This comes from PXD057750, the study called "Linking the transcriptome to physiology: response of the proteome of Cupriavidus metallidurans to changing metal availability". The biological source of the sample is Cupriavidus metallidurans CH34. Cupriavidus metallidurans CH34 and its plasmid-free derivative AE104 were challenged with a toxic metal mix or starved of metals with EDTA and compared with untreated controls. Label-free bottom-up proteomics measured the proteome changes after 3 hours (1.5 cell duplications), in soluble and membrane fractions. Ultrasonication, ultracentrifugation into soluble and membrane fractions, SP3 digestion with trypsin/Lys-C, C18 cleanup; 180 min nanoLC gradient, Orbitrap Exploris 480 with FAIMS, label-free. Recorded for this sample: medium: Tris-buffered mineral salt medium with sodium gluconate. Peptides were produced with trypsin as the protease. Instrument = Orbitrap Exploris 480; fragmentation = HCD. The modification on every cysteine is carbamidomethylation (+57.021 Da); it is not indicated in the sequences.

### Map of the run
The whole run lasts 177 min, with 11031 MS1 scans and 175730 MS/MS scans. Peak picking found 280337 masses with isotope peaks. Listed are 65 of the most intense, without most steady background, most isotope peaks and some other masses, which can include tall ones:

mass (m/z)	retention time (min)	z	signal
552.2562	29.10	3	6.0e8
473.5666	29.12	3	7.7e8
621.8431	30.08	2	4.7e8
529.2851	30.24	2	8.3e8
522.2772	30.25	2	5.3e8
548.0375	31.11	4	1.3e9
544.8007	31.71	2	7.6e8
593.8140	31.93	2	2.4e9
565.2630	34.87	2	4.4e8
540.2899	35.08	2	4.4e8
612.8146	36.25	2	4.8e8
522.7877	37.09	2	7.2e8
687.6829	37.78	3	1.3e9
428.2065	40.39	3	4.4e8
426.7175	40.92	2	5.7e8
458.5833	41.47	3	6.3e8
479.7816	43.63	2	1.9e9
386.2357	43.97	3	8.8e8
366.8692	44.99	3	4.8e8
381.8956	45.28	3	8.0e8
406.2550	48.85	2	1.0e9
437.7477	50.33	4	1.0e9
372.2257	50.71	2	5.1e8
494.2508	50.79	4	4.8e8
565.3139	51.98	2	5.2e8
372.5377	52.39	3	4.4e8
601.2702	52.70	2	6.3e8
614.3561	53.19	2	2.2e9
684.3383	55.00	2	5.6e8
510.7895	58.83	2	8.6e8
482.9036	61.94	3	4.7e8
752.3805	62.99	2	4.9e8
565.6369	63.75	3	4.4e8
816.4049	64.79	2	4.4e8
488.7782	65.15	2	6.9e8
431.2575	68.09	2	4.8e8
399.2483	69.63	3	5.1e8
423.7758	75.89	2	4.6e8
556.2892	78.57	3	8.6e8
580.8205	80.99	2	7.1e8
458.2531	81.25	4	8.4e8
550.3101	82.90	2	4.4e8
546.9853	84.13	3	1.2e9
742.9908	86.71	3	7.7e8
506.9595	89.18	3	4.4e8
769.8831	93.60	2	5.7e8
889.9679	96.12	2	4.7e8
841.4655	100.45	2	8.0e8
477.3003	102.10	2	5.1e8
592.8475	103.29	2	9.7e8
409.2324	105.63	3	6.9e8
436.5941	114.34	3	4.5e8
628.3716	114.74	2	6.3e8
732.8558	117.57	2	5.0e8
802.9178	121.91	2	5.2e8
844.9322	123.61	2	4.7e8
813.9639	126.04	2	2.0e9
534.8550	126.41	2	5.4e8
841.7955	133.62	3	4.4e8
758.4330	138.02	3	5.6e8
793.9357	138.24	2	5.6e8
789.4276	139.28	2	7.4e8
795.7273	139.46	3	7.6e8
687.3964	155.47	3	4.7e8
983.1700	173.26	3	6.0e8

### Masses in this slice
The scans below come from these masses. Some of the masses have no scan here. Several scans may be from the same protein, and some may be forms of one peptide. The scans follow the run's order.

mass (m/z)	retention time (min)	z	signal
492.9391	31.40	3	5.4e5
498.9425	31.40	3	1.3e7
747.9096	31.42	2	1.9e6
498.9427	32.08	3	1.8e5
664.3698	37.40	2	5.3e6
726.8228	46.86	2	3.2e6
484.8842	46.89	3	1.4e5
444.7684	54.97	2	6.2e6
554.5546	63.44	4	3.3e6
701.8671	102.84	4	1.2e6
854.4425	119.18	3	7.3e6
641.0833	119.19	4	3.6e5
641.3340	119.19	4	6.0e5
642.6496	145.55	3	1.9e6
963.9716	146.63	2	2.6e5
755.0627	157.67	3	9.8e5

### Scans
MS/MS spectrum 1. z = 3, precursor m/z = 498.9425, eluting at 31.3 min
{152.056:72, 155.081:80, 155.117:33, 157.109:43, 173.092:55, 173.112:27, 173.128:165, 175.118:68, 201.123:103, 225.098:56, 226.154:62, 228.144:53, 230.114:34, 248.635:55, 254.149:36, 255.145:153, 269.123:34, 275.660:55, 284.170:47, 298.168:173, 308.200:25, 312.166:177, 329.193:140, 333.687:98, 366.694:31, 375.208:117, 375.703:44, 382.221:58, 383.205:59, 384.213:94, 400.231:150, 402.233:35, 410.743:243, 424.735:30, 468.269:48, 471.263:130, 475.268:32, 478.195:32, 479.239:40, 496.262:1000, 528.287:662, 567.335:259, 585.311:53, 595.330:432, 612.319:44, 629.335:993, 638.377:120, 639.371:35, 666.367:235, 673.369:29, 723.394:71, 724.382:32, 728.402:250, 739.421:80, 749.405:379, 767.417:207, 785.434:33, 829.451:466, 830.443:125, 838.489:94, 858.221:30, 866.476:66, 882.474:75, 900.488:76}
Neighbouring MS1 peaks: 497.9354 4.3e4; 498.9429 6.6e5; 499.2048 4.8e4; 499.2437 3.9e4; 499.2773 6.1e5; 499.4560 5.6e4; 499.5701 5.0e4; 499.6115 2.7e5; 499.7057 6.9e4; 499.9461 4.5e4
Ranking:
* RAPGNVATVTGAAGPR, confident, 99%
Source protein: Anhydro-N-acetylmuramic acid kinase (anmK, Q1LRC5)
Fragment ions: 155.081 int(PG), 157.109 y1-H2O, 173.092 int(AT), 173.128 int(TV-CO), 175.118 y1, 201.123 int(TV), 228.144 b2, 230.114 int(TGA), 248.635 b5²⁺, 255.145 y2-NH3, 269.123 int(PGN), 298.168 b6²⁺, 312.166 y3-NH3, 329.193 y3, 333.687 b7²⁺, 375.208 b8-H2O²⁺, 375.703 b8-NH3²⁺, 382.221 b4, 383.205 y4-NH3, 384.213 b8²⁺, 400.231 y4, 424.735 b9-H2O²⁺, 468.269 a5, 471.263 y5, 475.268 b10-H2O²⁺, 479.239 b5-NH3, 496.262 b5, 528.287 y6, 567.335 a6, 595.330 b6, 629.335 y7, 638.377 a7, 666.367 b7, 728.402 y8, 739.421 a8, 749.405 b8-H2O, 767.417 b8, 829.451 y9, 838.489 a9, 866.476 b9, 882.474 y10-H2O, 900.488 y10

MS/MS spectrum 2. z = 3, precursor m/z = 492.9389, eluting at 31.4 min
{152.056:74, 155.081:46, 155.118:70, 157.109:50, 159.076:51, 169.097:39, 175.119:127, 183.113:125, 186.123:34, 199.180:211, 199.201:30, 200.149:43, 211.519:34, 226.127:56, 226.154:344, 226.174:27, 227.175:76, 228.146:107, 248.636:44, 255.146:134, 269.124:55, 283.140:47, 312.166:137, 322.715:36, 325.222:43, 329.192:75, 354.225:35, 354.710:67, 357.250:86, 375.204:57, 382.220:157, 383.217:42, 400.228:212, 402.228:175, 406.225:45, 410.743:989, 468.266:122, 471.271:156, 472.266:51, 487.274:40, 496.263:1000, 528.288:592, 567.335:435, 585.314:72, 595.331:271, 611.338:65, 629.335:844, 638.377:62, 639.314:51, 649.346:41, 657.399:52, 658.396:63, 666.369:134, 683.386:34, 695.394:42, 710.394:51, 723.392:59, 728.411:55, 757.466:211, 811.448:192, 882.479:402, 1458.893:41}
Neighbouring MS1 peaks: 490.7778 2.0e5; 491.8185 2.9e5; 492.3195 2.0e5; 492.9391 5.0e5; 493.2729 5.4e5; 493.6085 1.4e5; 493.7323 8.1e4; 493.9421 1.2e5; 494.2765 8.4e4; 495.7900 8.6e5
Against scan 1, this peptide measures about 18.01 Da lighter. Recurring here: scan 1's b7, y1, y3, y4, y5, y6, y7 and y8. Moved by the same mass, divided by the ion's charge: that scan's b8²⁺ to 375.204, y9 to 811.448, y10 to 882.479.
Ranking:
* RAPGNVAT[Dehydrated]VTGAAGPR, fairly confident, 90%
Source protein: Anhydro-N-acetylmuramic acid kinase (anmK, Q1LRC5)
Fragment ions: 155.081 int(PG), 155.118 int(T[Dehydrated]V-CO), 157.109 y1-H2O, 159.076 int(TG), 169.097 int(AP), 175.119 y1, 183.113 int(T[Dehydrated]V), 200.149 a2, 228.146 b2, 248.636 b5²⁺, 255.146 y2-NH3, 269.124 int(PGN), 312.166 y3-NH3, 329.192 y3, 354.225 a4, 375.204 b8²⁺, 382.220 b4, 400.228 y4, 406.225 y9²⁺, 468.266 a5, 471.271 y5, 496.263 b5, 528.288 y6, 567.335 a6, 595.331 b6, 629.335 y7, 638.377 a7, 649.346 b7-NH3, 666.369 b7, 710.394 y8-H2O, 728.411 y8, 811.448 y9, 882.479 y10

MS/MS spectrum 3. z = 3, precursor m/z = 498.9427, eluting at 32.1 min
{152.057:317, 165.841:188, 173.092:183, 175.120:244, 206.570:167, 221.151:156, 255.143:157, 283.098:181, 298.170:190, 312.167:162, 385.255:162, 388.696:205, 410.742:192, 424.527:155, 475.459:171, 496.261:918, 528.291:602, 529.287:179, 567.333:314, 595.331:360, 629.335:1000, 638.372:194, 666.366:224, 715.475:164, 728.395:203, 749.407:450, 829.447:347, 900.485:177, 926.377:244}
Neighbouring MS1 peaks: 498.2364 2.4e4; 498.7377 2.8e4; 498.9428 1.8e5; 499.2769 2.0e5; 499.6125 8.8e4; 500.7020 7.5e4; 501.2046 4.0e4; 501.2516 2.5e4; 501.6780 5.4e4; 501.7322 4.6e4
The same precursor as scan 1. Recurring here: that scan's b6²⁺, b7, y1, y6, y7, y8, y9 and y10.
Ranking:
* RAPGNVATVTGAAGPR, fairly confident, 90%
Source protein: Anhydro-N-acetylmuramic acid kinase (anmK, Q1LRC5)
Fragment ions: 173.092 int(AT), 175.120 y1, 255.143 y2-NH3, 298.170 b6²⁺, 312.167 y3-NH3, 496.261 b5, 528.291 y6, 567.333 a6, 595.331 b6, 629.335 y7, 638.372 a7, 666.366 b7, 728.395 y8, 749.407 b8-H2O, 829.447 y9, 900.485 y10

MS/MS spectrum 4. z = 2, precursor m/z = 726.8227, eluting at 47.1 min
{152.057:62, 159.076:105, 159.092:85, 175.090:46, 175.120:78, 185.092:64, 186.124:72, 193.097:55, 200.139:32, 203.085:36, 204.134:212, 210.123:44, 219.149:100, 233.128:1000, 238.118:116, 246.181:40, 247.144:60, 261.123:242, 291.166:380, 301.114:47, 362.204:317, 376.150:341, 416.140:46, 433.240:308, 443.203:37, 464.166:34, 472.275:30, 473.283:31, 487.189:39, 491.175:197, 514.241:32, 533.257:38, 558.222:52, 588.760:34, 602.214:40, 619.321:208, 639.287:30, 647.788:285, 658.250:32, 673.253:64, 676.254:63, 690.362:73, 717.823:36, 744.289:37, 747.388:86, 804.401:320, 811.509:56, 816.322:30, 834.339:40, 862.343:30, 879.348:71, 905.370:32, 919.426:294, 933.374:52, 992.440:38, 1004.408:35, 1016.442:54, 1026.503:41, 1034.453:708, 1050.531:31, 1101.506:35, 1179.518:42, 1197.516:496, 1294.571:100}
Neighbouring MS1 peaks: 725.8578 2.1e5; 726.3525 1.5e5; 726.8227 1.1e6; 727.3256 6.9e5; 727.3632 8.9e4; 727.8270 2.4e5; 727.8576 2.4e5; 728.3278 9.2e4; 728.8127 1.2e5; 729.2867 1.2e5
Ranking:
* GTPYDDGGAWAASGK, confident, 99%
Source protein: Anhydro-N-acetylmuramic acid kinase (anmK, Q1LRC5)
Fragment ions: 159.076 b2, 159.092 W immonium, 186.124 y2-H2O, 204.134 y2, 233.128 int(PY-CO), 238.118 b3-H2O, 261.123 int(PY), 291.166 y3, 301.114 int(DGGA), 362.204 y4, 376.150 int(PYD), 433.240 y5, 491.175 int(PYDD), 619.321 y6, 647.788 y13²⁺, 690.362 y7, 717.823 prec-H2O²⁺, 804.401 y9, 816.322 b9-H2O, 919.426 y10, 1016.442 y11-H2O, 1034.453 y11, 1197.516 y12, 1294.571 y13

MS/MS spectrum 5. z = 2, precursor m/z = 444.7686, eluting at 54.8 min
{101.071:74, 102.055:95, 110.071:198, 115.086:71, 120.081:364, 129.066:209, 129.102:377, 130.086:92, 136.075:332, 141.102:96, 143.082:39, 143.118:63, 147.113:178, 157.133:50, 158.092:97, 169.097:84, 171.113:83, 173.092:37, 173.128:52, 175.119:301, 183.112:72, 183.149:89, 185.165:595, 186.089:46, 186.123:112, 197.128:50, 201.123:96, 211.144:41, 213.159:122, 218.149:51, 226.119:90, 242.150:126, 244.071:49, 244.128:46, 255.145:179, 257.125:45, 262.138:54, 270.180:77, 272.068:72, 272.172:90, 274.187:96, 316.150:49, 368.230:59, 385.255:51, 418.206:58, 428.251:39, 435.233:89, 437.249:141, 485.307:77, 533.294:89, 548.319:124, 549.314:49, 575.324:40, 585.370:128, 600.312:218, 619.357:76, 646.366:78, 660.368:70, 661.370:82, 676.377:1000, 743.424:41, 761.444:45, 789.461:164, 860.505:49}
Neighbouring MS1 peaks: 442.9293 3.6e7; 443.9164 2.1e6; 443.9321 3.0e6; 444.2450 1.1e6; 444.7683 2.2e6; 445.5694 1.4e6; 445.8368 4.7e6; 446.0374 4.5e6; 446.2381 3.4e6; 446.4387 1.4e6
Ranking:
* VLGAIYPR, confident, 99%
Source protein: Anhydro-N-acetylmuramic acid kinase (anmK, Q1LRC5)
Fragment ions: 101.071 int(GA-CO), 129.066 int(GA), 136.075 Y immonium, 143.118 int(LG-CO), 158.092 y1-NH3, 171.113 int(LG), 175.119 y1, 185.165 a2, 213.159 b2, 242.150 int(LGA), 255.145 y2-NH3, 270.180 b3, 272.172 y2, 418.206 y3-NH3, 435.233 y3, 548.319 y4, 619.357 y5, 676.377 y6, 789.461 y7

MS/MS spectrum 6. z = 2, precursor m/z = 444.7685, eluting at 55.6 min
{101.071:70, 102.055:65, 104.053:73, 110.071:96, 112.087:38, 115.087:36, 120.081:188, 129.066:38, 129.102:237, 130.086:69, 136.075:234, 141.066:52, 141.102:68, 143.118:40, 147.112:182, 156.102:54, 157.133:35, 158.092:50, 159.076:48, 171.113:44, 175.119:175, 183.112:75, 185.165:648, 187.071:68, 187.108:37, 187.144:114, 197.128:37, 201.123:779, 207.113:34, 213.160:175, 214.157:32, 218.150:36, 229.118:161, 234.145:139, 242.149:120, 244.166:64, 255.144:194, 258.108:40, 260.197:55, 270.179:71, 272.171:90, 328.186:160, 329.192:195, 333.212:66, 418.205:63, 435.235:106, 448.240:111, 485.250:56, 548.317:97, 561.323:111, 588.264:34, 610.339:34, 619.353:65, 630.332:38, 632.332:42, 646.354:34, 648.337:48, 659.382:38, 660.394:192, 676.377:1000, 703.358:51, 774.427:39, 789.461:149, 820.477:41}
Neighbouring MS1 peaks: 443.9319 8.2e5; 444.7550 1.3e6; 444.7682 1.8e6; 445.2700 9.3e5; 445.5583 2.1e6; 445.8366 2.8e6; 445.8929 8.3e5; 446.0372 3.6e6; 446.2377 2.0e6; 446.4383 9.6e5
The same precursor as scan 5. Recurring here: scan 5's b3, y1, y2, y3, y4, y5, y6 and y7.
Ranking:
* VLGAIYPR, confident, 99%
Source protein: Anhydro-N-acetylmuramic acid kinase (anmK, Q1LRC5)
Fragment ions: 101.071 int(GA-CO), 112.087 R-NH3 immonium, 129.066 int(GA), 136.075 Y immonium, 143.118 int(LG-CO), 158.092 y1-NH3, 171.113 int(LG), 175.119 y1, 185.165 a2, 213.160 b2, 242.149 int(LGA), 255.144 y2-NH3, 270.179 b3, 272.171 y2, 418.205 y3-NH3, 435.235 y3, 548.317 y4, 619.353 y5, 676.377 y6, 789.461 y7
Looks chimeric with: DIVIDVSK/2 at m/z 444.76, with 147.112 y1, 229.118 b2, 234.145 y2, 328.186 b3, 333.212 y3, 448.240 y4, 561.323 y5, 660.394 y6

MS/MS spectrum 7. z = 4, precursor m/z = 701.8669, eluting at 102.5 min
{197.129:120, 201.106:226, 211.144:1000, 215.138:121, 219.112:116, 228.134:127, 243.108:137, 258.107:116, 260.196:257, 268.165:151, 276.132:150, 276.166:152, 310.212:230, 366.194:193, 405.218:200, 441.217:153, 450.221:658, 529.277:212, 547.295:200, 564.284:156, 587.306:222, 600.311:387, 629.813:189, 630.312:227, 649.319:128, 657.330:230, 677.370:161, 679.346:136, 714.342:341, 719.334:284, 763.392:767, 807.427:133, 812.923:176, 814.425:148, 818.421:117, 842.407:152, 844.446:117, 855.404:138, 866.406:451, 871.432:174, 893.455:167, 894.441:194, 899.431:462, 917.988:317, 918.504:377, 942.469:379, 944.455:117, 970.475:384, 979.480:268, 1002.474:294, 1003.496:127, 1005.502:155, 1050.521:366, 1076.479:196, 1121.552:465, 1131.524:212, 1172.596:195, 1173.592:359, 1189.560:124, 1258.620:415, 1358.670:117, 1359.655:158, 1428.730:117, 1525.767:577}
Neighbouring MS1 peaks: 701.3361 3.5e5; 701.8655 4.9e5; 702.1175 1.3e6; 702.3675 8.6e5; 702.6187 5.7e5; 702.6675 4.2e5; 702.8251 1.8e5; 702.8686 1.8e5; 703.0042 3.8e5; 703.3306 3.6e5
Ranking:
* SRDVAAGGQGAPLVPAVHAALFGAADETR, confident, 99%
Source protein: Anhydro-N-acetylmuramic acid kinase (anmK, Q1LRC5)
Fragment ions: 197.129 int(VP), 211.144 int(PL), 243.108 int(GGQ), 258.107 int(AAD), 268.165 int(VPA), 276.166 y2, 310.212 int(PLV), 441.217 b4-NH3, 450.221 b10²⁺, 529.277 b5, 547.295 int(PAVHAA), 600.311 b6, 629.813 y12²⁺, 630.312 y12²⁺ M+1, 657.330 b7, 679.346 y13²⁺, 714.342 b8, 719.334 y7, 763.392 y15²⁺, 812.923 y16²⁺, 842.407 b9, 866.406 y8, 871.432 a10, 899.431 b10, 917.988 y18²⁺, 942.469 a11, 970.475 b11, 979.480 y9, 1050.521 y10, 1121.552 y11, 1258.620 y12, 1428.730 y14, 1525.767 y15
Looks chimeric with: AFGEATGLDLEFVQDNHSR/3 at m/z 702.67, with 219.112 b2, 276.132 b3, 855.404 y7, 1002.474 y8, 1131.524 y9

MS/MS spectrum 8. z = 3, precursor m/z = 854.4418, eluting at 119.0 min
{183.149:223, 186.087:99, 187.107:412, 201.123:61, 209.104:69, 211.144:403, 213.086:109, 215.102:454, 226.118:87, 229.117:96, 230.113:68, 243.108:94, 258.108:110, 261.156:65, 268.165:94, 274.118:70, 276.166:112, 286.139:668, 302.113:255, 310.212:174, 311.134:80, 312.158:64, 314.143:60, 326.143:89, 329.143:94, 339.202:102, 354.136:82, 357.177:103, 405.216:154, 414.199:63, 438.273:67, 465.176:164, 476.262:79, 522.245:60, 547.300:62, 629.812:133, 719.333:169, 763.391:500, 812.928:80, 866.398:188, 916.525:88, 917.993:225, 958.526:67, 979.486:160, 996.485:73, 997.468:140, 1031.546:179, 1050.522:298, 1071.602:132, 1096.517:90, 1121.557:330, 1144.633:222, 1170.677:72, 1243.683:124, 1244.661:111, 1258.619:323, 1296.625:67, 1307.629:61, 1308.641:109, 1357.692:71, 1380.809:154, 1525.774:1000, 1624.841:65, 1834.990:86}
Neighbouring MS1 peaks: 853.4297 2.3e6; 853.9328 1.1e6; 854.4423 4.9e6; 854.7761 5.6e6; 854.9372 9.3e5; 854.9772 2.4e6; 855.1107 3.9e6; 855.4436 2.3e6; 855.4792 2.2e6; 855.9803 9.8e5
Against scan 7, the neutral mass is about 243.13 Da lighter. Recurring here: that scan's y10, y11, y12, y12²⁺, y15, y15²⁺, y16²⁺ and y18²⁺. Shifted by that mass: that scan's b5 to 286.139 (b3 here), b6 to 357.177 (b4 here), b7 to 414.199 (b5 here).
Ranking:
* DVAAGGQGAPLVPAVHAALFGAADETR, confident, 99%
Source protein: Anhydro-N-acetylmuramic acid kinase (anmK, Q1LRC5)
Fragment ions: 183.149 int(PL-CO), 186.087 int(GQ), 187.107 a2, 209.104 int(HA), 211.144 int(PL), 215.102 b2, 226.118 int(GAP), 243.108 int(GGQ), 258.108 int(AAD), 268.165 int(VPA), 276.166 y2, 286.139 b3, 310.212 int(PLV), 339.202 int(GAPL), 357.177 b4, 414.199 b5, 476.262 int(PAVHA), 547.300 int(PAVHAA), 629.812 y12²⁺, 719.333 y7, 763.391 y15²⁺, 812.928 y16²⁺, 866.398 y8, 917.993 y18²⁺, 979.486 y9, 1050.522 y10, 1121.557 y11, 1258.619 y12, 1357.692 y13, 1525.774 y15, 1624.841 y16, 1834.990 y18

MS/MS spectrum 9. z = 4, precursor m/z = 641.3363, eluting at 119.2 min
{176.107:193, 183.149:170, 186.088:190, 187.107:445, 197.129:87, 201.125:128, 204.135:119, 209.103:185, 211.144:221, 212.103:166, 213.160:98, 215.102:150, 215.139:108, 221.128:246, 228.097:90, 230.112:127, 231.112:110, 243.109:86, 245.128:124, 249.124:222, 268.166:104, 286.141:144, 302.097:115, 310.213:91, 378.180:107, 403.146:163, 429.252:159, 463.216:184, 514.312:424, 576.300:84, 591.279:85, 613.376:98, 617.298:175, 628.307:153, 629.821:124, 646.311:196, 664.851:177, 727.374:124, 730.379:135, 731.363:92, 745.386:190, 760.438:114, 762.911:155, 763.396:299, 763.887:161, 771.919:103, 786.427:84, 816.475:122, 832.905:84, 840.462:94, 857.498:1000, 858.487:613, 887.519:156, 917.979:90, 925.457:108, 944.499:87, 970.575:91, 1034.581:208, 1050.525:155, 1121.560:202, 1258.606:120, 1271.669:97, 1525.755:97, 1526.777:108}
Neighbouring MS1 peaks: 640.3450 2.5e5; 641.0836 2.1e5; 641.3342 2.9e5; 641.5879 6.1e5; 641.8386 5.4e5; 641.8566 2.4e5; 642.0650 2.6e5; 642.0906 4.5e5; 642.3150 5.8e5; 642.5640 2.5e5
Ranking:
* DVAAGGQGAPLVPAVHAALFGAADETR via the M+1 peak, leaning, 80%
Source protein: Anhydro-N-acetylmuramic acid kinase (anmK, Q1LRC5), if the peptide is right
Fragment ions: 187.107 a2, 215.102 b2, 286.141 b3, 591.279 y5, 629.821 y12²⁺, 763.396 y15²⁺, 917.979 y18²⁺, 944.499 y19-H2O²⁺, 1050.525 y10, 1121.560 y11, 1258.606 y12, 1525.755 y15

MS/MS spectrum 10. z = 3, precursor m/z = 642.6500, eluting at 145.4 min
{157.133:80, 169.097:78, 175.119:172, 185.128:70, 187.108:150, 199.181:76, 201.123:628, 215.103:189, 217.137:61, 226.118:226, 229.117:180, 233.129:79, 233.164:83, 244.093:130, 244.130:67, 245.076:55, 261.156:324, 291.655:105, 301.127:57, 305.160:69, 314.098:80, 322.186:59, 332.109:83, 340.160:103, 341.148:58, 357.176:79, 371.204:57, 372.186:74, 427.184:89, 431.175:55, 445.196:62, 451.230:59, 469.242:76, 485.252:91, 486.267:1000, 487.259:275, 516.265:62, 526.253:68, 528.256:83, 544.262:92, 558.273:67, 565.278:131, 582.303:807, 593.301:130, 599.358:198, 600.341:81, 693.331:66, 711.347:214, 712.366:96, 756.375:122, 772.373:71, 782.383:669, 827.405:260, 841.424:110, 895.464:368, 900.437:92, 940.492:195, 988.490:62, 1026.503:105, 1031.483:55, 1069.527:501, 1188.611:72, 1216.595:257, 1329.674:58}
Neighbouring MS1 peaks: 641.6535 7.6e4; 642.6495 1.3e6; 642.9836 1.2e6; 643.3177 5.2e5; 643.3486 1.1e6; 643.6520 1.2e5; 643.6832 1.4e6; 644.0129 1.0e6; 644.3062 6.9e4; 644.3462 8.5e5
Ranking:
* VDESLLDQMLAEPYFR, confident, 99%
Source protein: Anhydro-N-acetylmuramic acid kinase (anmK, Q1LRC5)
Fragment ions: 175.119 y1, 187.108 a2, 215.103 b2, 291.655 y4²⁺, 305.160 y2-NH3, 314.098 int(DES-H2O), 322.186 y2, 332.109 int(DES), 357.176 int(LDQ), 431.175 b4, 445.196 int(DESL), 485.252 y3, 516.265 a5, 526.253 b5-H2O, 544.262 b5, 565.278 y4-NH3, 582.303 y4, 693.331 y5-H2O, 711.347 y5, 772.373 b7, 782.383 y6, 895.464 y7, 900.437 b8, 1026.503 y8

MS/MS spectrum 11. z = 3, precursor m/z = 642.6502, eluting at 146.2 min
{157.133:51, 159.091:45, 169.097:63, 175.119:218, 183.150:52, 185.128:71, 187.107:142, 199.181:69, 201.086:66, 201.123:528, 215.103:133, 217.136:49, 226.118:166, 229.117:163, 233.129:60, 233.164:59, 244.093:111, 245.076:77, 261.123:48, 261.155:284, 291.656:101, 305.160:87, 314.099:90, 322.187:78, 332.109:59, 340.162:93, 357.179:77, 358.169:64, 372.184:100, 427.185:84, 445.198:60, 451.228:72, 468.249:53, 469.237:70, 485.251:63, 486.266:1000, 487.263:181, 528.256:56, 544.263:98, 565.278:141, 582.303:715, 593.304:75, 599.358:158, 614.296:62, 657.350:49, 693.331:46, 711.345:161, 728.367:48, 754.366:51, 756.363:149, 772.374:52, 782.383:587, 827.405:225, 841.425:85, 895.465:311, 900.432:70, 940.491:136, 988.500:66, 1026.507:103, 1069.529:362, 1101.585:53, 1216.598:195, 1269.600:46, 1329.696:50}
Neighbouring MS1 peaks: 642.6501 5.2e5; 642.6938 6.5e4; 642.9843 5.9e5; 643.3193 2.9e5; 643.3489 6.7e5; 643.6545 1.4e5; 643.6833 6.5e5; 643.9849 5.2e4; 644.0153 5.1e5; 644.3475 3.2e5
The same precursor as scan 10. The peaks in common include that scan's y2, y3, y4, y4²⁺, y5, y6, y7 and y8.
Ranking:
* VDESLLDQMLAEPYFR, confident, 99%
Source protein: Anhydro-N-acetylmuramic acid kinase (anmK, Q1LRC5)
Fragment ions: 175.119 y1, 187.107 a2, 215.103 b2, 291.656 y4²⁺, 305.160 y2-NH3, 314.099 int(DES-H2O), 322.187 y2, 332.109 int(DES), 485.251 y3, 544.263 b5, 565.278 y4-NH3, 582.303 y4, 657.350 b6, 693.331 y5-H2O, 711.345 y5, 754.366 b7-H2O, 772.374 b7, 782.383 y6, 895.465 y7, 900.432 b8, 1026.507 y8, 1269.600 y10
Looks chimeric with: DLAGVHYALEFLIPQNK/3 at m/z 643.35, with 229.117 b2, 261.155 y2, 357.179 b4, 486.266 y4, 593.304 b6, 756.363 b7, 827.405 b8, 940.491 b9, 1069.529 b10, 1216.598 b11

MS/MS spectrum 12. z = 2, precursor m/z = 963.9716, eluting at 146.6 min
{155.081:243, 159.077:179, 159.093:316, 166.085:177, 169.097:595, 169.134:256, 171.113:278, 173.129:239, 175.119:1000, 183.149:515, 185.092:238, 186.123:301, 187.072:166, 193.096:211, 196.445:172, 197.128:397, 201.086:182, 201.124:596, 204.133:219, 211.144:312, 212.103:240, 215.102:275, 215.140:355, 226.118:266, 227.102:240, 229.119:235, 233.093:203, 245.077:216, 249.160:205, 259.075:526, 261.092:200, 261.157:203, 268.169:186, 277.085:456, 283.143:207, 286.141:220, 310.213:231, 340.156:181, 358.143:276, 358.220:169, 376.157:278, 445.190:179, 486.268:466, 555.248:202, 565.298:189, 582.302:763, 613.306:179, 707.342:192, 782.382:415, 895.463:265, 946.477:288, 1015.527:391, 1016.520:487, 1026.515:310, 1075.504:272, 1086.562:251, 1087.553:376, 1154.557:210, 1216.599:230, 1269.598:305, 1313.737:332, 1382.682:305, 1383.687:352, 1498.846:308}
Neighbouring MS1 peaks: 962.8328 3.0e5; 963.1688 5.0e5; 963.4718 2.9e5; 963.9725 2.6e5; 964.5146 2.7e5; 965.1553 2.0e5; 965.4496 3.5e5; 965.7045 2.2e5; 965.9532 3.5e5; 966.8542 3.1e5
Ranking:
* VDESLLDQMLAEPYFR via the M+1 peak, confident, 99%
Source protein: Anhydro-N-acetylmuramic acid kinase (anmK, Q1LRC5)
Fragment ions: 175.119 y1, 215.102 b2, 445.190 int(DESL), 582.302 y4, 782.382 y6, 895.463 y7, 1026.515 y8, 1154.557 y9, 1269.598 y10, 1382.682 y11, 1383.687 y11 M+1

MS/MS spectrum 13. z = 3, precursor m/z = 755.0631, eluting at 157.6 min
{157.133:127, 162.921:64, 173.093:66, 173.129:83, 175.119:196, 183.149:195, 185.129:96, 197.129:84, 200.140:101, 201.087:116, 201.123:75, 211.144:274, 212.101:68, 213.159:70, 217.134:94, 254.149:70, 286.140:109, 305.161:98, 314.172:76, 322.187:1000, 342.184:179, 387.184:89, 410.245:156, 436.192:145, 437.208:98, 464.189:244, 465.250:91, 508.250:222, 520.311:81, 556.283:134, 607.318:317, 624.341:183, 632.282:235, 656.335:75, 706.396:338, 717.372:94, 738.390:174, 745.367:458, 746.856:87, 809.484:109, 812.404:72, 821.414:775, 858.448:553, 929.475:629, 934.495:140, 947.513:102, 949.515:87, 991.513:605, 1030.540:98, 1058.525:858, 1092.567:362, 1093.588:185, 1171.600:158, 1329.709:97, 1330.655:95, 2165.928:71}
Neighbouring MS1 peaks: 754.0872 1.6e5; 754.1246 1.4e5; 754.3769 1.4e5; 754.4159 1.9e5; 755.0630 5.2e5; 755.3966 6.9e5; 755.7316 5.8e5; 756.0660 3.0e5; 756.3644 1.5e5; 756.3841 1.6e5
Ranking:
* [Gln->pyro-Glu]-QSQHPALLAELTGIDVVADFR, confident, 99%
Source protein: Anhydro-N-acetylmuramic acid kinase (anmK, Q1LRC5)
Fragment ions: 157.133 int(AL-CO), 173.093 int(AE-CO), 175.119 y1, 185.129 int(AL), 201.087 int(AE), 286.140 int(GID), 305.161 y2-NH3, 314.172 int(LAE), 322.187 y2, 387.184 int(TGID), 436.192 a4, 437.208 y3, 464.189 b4, 465.250 b9²⁺, 508.250 y4, 607.318 y5, 632.282 b6, 656.335 b13-H2O²⁺, 706.396 y6, 717.372 a7, 745.367 b7, 821.414 y7, 858.448 b8, 929.475 b9, 934.495 y8, 991.513 y9, 1058.525 b10, 1092.567 y10, 1171.600 b11

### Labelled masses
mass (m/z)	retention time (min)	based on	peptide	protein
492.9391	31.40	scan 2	RAPGNVAT[Dehydrated]VTGAAGPR	anmK
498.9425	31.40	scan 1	RAPGNVATVTGAAGPR	anmK
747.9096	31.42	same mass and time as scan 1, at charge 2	RAPGNVATVTGAAGPR	anmK
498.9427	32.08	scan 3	RAPGNVATVTGAAGPR	anmK
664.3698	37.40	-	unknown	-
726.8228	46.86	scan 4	GTPYDDGGAWAASGK	anmK
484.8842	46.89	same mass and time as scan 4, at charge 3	GTPYDDGGAWAASGK	anmK
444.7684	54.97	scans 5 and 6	VLGAIYPR	anmK
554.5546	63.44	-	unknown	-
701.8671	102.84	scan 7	SRDVAAGGQGAPLVPAVHAALFGAADETR	anmK
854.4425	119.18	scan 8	DVAAGGQGAPLVPAVHAALFGAADETR	anmK
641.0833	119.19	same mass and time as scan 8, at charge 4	DVAAGGQGAPLVPAVHAALFGAADETR	anmK
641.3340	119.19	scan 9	DVAAGGQGAPLVPAVHAALFGAADETR via the M+1 peak (uncertain)	anmK, if the peptide is right
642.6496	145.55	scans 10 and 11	VDESLLDQMLAEPYFR	anmK
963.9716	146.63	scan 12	VDESLLDQMLAEPYFR via the M+1 peak	anmK
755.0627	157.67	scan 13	[Gln->pyro-Glu]-QSQHPALLAELTGIDVVADFR	anmK

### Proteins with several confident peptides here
- Scans 1, 2, 3, 4, 5, 6, 7, 8, 10, 11, 12 and 13: 7 peptides of Anhydro-N-acetylmuramic acid kinase (anmK, Q1LRC5). These scans cover residues 121-170, 214-244 and 357-380 of its 380 residues. Scan 9 may belong here too.